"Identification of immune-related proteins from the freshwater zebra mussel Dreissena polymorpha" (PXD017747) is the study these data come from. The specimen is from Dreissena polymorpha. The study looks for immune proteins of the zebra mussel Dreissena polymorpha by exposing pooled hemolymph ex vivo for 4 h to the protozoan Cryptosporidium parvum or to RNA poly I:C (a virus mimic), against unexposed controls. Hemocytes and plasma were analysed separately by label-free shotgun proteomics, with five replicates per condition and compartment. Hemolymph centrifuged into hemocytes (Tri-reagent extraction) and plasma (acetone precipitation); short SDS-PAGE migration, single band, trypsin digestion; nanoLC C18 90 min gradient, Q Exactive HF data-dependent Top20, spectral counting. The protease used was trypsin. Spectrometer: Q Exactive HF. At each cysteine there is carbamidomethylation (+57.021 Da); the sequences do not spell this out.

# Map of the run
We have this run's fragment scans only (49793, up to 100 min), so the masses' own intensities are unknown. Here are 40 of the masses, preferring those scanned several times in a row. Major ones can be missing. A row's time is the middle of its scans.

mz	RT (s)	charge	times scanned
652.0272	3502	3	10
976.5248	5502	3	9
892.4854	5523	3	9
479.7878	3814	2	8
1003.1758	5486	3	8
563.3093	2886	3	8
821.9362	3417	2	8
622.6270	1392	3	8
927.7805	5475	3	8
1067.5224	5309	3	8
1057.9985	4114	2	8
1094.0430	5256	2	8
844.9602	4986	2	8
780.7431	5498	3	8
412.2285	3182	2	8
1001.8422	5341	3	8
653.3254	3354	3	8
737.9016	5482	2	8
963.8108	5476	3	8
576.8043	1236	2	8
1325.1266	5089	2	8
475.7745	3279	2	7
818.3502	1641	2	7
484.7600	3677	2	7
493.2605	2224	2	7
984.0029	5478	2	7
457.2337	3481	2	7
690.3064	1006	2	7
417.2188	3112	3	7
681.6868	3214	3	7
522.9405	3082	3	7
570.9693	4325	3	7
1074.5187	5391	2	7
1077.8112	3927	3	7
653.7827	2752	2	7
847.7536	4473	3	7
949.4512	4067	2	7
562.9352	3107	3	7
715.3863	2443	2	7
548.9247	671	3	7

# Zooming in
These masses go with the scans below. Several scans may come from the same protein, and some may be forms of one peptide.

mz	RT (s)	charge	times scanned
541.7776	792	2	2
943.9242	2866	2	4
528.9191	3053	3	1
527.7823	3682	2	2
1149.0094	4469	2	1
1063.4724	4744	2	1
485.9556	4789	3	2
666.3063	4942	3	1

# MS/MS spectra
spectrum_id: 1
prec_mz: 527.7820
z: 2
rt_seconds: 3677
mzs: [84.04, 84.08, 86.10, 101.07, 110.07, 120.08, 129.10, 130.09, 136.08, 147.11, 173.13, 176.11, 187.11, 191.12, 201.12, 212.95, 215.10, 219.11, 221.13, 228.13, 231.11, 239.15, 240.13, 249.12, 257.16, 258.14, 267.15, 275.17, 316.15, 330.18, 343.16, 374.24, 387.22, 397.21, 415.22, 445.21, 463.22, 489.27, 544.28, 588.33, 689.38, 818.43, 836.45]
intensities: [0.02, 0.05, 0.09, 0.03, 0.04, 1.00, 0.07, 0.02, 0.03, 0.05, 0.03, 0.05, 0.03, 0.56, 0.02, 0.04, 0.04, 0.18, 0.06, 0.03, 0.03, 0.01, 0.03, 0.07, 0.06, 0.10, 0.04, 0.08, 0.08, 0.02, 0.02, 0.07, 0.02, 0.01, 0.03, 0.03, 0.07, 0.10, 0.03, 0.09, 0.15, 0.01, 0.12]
Labelled peaks: none
Proposed peptide: no reliable match

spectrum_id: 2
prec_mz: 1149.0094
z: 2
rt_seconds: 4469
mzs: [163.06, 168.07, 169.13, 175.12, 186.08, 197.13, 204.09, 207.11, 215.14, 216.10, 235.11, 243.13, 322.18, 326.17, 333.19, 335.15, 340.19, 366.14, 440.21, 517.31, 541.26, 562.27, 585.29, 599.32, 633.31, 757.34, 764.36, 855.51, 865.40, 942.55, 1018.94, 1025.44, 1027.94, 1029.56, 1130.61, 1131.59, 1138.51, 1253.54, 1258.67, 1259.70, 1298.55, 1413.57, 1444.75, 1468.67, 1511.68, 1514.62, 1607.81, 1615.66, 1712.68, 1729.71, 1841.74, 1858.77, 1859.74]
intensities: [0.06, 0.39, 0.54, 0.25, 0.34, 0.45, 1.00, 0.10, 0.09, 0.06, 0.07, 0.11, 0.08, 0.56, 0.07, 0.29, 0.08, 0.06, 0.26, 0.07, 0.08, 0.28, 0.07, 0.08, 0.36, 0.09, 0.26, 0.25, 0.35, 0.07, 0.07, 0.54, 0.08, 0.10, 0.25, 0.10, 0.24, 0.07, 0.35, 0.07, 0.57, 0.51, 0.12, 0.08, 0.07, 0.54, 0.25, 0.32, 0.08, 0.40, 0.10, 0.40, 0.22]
Labelled peaks: [(175.12, "y(1)"), (335.15, "y(2)"), (562.27, "y(4)"), (633.31, "y(5)"), (764.36, "y(6)"), (865.40, "y(7)"), (1025.44, "y(8)"), (1138.51, "y(9)"), (1298.55, "y(10)"), (1413.57, "y(11)"), (1514.62, "y(12)"), (1615.66, "y(13)"), (1729.71, "y(14)"), (1858.77, "y(15)"), (1027.94, "y(17)^2"), (243.13, "b(2)"), (340.19, "b(3)"), (1712.68, "y(14)-NH3"), (1841.74, "y(15)-NH3"), (1018.94, "y(17)-H2O^2"), (322.18, "b(3)-H2O"), (215.14, "a(2)"), (169.13, "int(PV-CO)"), (197.13, "int(PV)"), (216.10, "int(NT)"), (326.17, "int(PVE)"), (440.21, "int(PVEN)"), (541.26, "int(PVENT)")]
Proposed peptide: ELPVENTTDCLCTMANICR (prob. 99%)

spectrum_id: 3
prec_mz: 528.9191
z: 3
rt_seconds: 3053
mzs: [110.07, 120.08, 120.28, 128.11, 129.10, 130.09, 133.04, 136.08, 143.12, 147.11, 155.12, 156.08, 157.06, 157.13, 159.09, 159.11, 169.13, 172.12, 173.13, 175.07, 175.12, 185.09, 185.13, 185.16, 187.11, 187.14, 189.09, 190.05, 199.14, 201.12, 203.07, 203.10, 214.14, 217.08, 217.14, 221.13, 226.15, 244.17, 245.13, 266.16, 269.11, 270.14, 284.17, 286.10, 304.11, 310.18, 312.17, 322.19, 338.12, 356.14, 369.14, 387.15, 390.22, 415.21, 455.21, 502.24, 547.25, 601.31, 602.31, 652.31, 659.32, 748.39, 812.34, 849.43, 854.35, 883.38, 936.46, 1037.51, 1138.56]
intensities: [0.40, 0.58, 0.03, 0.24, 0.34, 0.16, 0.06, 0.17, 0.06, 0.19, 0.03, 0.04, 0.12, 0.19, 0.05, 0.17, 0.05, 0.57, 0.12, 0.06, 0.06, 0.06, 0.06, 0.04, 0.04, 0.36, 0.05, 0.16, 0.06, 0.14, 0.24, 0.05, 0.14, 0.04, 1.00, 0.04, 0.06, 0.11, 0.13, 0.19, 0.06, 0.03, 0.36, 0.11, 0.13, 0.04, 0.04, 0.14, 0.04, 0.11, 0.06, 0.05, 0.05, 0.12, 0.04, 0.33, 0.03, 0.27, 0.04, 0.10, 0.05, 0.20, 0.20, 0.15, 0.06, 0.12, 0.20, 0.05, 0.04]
Labelled peaks: [(147.11, "y(1)"), (284.17, "y(2)"), (415.21, "y(3)"), (502.24, "y(4)"), (601.31, "y(5)"), (748.39, "y(6)"), (849.43, "y(7)"), (936.46, "y(8)"), (1037.51, "y(9)"), (1138.56, "y(10)"), (245.13, "b(2)"), (129.10, "y(1)-H2O"), (130.09, "y(1)-NH3"), (266.16, "y(2)-H2O"), (217.14, "a(2)"), (159.11, "int(VS-CO)"), (173.13, "int(LS-CO)"), (175.07, "int(SD-CO)"), (185.09, "int(TT-H2O)"), (187.11, "int(VS)"), (189.09, "int(TS)"), (201.12, "int(LS)"), (203.07, "int(SD)"), (203.10, "int(TT)"), (217.08, "int(DT)"), (269.11, "int(MH)"), (286.10, "int(SDT-H2O)"), (304.11, "int(SDT)"), (356.14, "int(SMH)"), (455.21, "int(VSMH)"), (110.07, "imm H"), (120.08, "imm F")]
Proposed peptide: MLSDTTSTFVSMHK (prob. 99%)

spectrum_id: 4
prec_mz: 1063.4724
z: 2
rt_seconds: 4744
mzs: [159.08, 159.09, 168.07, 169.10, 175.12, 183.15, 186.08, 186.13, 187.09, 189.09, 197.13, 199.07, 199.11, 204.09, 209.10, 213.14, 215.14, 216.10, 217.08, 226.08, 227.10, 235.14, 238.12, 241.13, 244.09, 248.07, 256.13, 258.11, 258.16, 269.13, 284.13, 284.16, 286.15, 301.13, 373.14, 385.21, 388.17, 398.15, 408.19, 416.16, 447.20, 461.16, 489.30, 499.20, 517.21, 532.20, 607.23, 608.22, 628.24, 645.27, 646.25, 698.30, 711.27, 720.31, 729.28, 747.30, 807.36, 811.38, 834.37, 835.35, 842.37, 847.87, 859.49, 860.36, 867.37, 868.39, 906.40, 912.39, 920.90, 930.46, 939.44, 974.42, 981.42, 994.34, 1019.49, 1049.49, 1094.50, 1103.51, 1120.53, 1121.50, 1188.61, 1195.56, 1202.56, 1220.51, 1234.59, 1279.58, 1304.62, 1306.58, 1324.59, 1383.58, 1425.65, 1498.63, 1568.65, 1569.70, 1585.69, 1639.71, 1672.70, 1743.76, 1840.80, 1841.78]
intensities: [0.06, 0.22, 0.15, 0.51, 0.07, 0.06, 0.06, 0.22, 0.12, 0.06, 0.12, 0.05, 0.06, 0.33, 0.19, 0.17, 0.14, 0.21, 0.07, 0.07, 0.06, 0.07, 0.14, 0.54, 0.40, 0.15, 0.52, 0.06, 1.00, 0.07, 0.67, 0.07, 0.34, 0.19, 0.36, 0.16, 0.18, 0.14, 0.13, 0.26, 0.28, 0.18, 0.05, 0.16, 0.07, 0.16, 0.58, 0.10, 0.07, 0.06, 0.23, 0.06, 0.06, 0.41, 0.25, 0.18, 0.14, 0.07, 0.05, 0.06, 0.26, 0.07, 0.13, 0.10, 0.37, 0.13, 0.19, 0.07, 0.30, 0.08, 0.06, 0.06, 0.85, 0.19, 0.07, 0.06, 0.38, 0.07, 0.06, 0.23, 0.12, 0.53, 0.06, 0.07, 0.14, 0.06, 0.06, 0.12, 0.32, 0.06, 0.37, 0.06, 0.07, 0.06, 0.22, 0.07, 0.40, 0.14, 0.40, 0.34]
Labelled peaks: [(284.13, "y(3)"), (447.20, "y(4)"), (607.23, "y(5)"), (720.31, "y(6)"), (867.37, "y(7)"), (981.42, "y(8)"), (1094.50, "y(9)"), (1195.56, "y(10)"), (1324.59, "y(11)"), (1425.65, "y(12)"), (1585.69, "y(13)"), (1672.70, "y(14)"), (1743.76, "y(15)"), (1840.80, "y(16)"), (920.90, "y(16)^2"), (286.15, "b(2)"), (1306.58, "y(11)-H2O"), (1568.65, "y(13)-NH3"), (912.39, "y(16)-NH3^2"), (258.16, "a(2)"), (159.08, "int(AS)"), (169.10, "int(PA)"), (197.13, "int(VP)"), (209.10, "int(HA)"), (215.14, "int(TI)"), (238.12, "int(PAS-H2O)"), (248.07, "int(SC)"), (256.13, "int(PAS)"), (301.13, "int(YH)"), (416.16, "int(PASC)"), (461.16, "int(CYH)"), (532.20, "int(CYHA)"), (646.25, "int(PASCTE)"), (159.09, "imm W")]
Proposed peptide: WVPASCTETINFLCYHAG (prob. 75%)

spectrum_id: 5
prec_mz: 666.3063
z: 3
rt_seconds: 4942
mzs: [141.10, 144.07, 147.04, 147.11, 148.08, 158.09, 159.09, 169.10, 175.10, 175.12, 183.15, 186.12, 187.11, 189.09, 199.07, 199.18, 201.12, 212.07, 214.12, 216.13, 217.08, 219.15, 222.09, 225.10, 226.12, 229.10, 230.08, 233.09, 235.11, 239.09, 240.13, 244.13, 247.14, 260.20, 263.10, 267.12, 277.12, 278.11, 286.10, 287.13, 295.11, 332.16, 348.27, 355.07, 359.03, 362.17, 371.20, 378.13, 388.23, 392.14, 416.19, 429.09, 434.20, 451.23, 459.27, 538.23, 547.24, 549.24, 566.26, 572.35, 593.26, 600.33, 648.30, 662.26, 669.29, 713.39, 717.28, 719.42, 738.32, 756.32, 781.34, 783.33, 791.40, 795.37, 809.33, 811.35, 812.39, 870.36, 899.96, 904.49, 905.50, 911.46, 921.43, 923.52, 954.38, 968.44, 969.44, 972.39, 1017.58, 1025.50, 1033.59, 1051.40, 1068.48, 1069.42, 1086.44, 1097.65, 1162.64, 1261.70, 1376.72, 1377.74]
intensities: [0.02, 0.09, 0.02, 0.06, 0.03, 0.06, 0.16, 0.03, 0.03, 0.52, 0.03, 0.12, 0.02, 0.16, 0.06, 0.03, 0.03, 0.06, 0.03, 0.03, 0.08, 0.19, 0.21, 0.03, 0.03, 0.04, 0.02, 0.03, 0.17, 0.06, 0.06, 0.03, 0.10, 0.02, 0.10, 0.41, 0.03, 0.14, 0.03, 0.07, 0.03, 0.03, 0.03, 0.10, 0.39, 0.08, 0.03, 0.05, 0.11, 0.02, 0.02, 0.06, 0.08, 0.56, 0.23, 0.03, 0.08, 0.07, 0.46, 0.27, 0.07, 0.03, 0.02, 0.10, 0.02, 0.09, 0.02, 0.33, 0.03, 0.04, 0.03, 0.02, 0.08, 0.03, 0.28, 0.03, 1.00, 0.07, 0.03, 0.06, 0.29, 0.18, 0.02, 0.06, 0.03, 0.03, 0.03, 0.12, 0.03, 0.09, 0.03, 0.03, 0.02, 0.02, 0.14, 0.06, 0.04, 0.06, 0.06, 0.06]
Labelled peaks: [(175.12, "y(1)"), (451.23, "y(3)"), (226.12, "y(3)^2"), (566.26, "y(4)"), (812.39, "y(6)"), (911.46, "y(7)"), (1025.50, "y(8)"), (217.08, "b(2)"), (547.24, "b(5)"), (662.26, "b(6)"), (809.33, "b(7)"), (972.39, "b(8)"), (1086.44, "b(9)"), (593.26, "b(10)^2"), (158.09, "y(1)-NH3"), (287.13, "y(2)-NH3"), (434.20, "y(3)-NH3"), (549.24, "y(4)-NH3"), (648.30, "y(5)-NH3"), (795.37, "y(6)-NH3"), (199.07, "b(2)-H2O"), (286.10, "b(3)-H2O"), (954.38, "b(8)-H2O"), (189.09, "a(2)"), (186.12, "int(NV-CO)"), (214.12, "int(NV)"), (216.13, "int(SK)"), (219.15, "int(VF-CO)"), (235.11, "int(DF-CO)"), (244.13, "int(KD)"), (247.14, "int(VF)"), (263.10, "int(DF)"), (277.12, "int(FE)"), (278.11, "int(YN)"), (362.17, "int(FVD)"), (378.13, "int(DDF)")]
Proposed peptide: DTSKDDFYNVFVDFER (prob. 90%)

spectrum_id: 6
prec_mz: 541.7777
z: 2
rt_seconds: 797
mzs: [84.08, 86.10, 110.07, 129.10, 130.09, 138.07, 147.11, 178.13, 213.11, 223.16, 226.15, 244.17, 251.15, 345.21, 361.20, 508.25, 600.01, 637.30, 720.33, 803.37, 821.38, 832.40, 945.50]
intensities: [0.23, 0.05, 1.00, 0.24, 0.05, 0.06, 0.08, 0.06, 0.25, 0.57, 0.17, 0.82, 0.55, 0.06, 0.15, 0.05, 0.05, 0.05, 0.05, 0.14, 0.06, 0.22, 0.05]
Labelled peaks: [(147.11, "y(1)"), (244.17, "y(2)"), (345.21, "y(3)"), (832.40, "y(7)"), (945.50, "y(8)"), (251.15, "b(2)"), (508.25, "b(4)"), (637.30, "b(5)"), (129.10, "y(1)-H2O"), (130.09, "y(1)-NH3"), (226.15, "y(2)-H2O"), (361.20, "b(3)-H2O"), (720.33, "b(6)-H2O"), (821.38, "b(7)-H2O"), (223.16, "a(2)"), (84.08, "imm K-NH3"), (86.10, "imm L/I"), (110.07, "imm H")]
Proposed peptide: HLQEETTPK (prob. 99%)

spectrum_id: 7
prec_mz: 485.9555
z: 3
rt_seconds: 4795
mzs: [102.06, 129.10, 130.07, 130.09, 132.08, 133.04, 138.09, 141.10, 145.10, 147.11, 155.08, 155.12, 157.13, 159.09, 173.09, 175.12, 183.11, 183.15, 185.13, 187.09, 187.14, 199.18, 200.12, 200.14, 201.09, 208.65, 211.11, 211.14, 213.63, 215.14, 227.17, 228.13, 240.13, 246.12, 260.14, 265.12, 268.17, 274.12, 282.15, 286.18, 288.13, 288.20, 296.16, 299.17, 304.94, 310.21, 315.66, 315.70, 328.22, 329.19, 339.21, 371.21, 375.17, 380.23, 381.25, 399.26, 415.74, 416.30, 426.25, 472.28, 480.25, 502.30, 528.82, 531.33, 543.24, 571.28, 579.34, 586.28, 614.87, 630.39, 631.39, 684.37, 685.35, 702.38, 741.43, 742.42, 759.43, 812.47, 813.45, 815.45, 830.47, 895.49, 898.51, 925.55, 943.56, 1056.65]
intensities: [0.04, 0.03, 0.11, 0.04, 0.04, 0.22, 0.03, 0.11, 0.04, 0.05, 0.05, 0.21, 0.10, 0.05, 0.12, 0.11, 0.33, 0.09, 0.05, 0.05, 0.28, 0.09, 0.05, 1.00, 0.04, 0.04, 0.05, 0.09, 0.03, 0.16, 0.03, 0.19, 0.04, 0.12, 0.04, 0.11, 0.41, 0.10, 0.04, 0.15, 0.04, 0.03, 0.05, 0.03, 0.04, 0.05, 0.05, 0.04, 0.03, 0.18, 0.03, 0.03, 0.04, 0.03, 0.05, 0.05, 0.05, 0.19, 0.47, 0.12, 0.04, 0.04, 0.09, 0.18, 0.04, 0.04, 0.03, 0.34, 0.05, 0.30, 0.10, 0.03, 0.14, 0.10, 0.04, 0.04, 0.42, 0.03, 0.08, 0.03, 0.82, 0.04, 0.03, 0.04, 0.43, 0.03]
Labelled peaks: [(147.11, "y(1)"), (416.30, "y(3)"), (208.65, "y(3)^2"), (531.33, "y(4)"), (630.39, "y(5)"), (315.70, "y(5)^2"), (759.43, "y(6)"), (380.23, "y(6)^2"), (830.47, "y(7)"), (415.74, "y(7)^2"), (943.56, "y(8)"), (472.28, "y(8)^2"), (1056.65, "y(9)"), (528.82, "y(9)^2"), (579.34, "y(10)^2"), (614.87, "y(11)^2"), (228.13, "b(2)"), (299.17, "b(3)"), (925.55, "b(9)"), (129.10, "y(1)-H2O"), (130.09, "y(1)-NH3"), (741.43, "y(6)-H2O"), (742.42, "y(6)-NH3"), (371.21, "y(6)-H2O^2"), (812.47, "y(7)-H2O"), (813.45, "y(7)-NH3"), (211.11, "b(2)-NH3"), (282.15, "b(3)-NH3"), (200.14, "a(2)"), (145.10, "int(AT-CO)"), (155.08, "int(AT-H2O)"), (157.13, "int(LA-CO)"), (173.09, "int(AT)"), (185.13, "int(LA)"), (187.14, "int(TL-CO)"), (199.18, "int(LL-CO)"), (201.09, "int(AE)"), (215.14, "int(TL)"), (227.17, "int(LL)"), (268.17, "int(LAT-H2O)"), (286.18, "int(LAT)"), (310.21, "int(TLL-H2O)"), (328.22, "int(TLL)"), (399.26, "int(LATL)"), (102.06, "imm E")]
Proposed peptide: NLATLLAEVDRLK (prob. 75%)

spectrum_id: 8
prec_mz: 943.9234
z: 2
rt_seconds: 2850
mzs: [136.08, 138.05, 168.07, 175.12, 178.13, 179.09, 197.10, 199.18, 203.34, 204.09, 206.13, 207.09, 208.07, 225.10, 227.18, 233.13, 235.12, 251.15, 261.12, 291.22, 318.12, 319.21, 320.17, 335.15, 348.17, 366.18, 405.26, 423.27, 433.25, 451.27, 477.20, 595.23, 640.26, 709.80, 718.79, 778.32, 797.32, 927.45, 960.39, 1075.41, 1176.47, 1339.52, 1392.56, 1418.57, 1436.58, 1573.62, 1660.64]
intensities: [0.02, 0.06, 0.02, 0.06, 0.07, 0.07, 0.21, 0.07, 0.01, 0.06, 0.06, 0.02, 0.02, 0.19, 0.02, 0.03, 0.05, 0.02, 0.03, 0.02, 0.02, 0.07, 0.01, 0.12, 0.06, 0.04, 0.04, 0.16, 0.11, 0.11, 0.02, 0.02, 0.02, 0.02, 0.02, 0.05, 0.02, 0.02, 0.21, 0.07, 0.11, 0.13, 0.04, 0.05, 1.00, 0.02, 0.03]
Labelled peaks: [(175.12, "y(1)"), (335.15, "y(2)"), (595.23, "y(4)"), (797.32, "y(6)"), (960.39, "y(7)"), (1075.41, "y(8)"), (1176.47, "y(9)"), (1339.52, "y(10)"), (1436.58, "y(11)"), (718.79, "y(11)^2"), (1573.62, "y(12)"), (1660.64, "y(13)"), (227.18, "b(2)"), (451.27, "b(4)"), (927.45, "b(8)"), (318.12, "y(2)-NH3"), (1418.57, "y(11)-H2O"), (709.80, "y(11)-H2O^2"), (778.32, "y(12)-H2O^2"), (433.25, "b(4)-H2O"), (199.18, "a(2)"), (423.27, "a(4)"), (197.10, "int(SH-CO)"), (207.09, "int(SH-H2O)"), (225.10, "int(SH)"), (233.13, "int(PY-CO)"), (235.12, "int(HP)"), (261.12, "int(PY)"), (477.20, "int(PYTD)"), (640.26, "int(PYTDY)"), (136.08, "imm Y")]
Proposed peptide: LISHPYTDYTTMECR (prob. 75%)

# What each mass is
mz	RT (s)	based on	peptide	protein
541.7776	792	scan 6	HLQEETTPK	CYRIA/CYRIB Rac1 binding domain-containing protein (A0A9D3Y9B9)
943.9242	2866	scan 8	LISHPYTDYTTMECR (uncertain)	-
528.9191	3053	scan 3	MLSDTTSTFVSMHK	CYRIA/CYRIB Rac1 binding domain-containing protein (A0A9D3Y9B9)
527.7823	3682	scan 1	unknown	-
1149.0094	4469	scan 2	ELPVENTTDCLCTMANICR	CYRIA/CYRIB Rac1 binding domain-containing protein (A0A9D3Y9B9)
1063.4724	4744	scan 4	WVPASCTETINFLCYHAG (uncertain)	-
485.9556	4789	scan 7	NLATLLAEVDRLK (uncertain)	-
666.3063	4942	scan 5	DTSKDDFYNVFVDFER	CYRIA/CYRIB Rac1 binding domain-containing protein (A0A9D3Y9B9)

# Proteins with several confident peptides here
- Scans 2, 3, 5 and 6: 4 peptides of CYRIA/CYRIB Rac1 binding domain-containing protein (DPMN_083434, A0A9D3Y9B9). These scans cover residues 12-27, 204-236 and 315-323 of its 330 residues.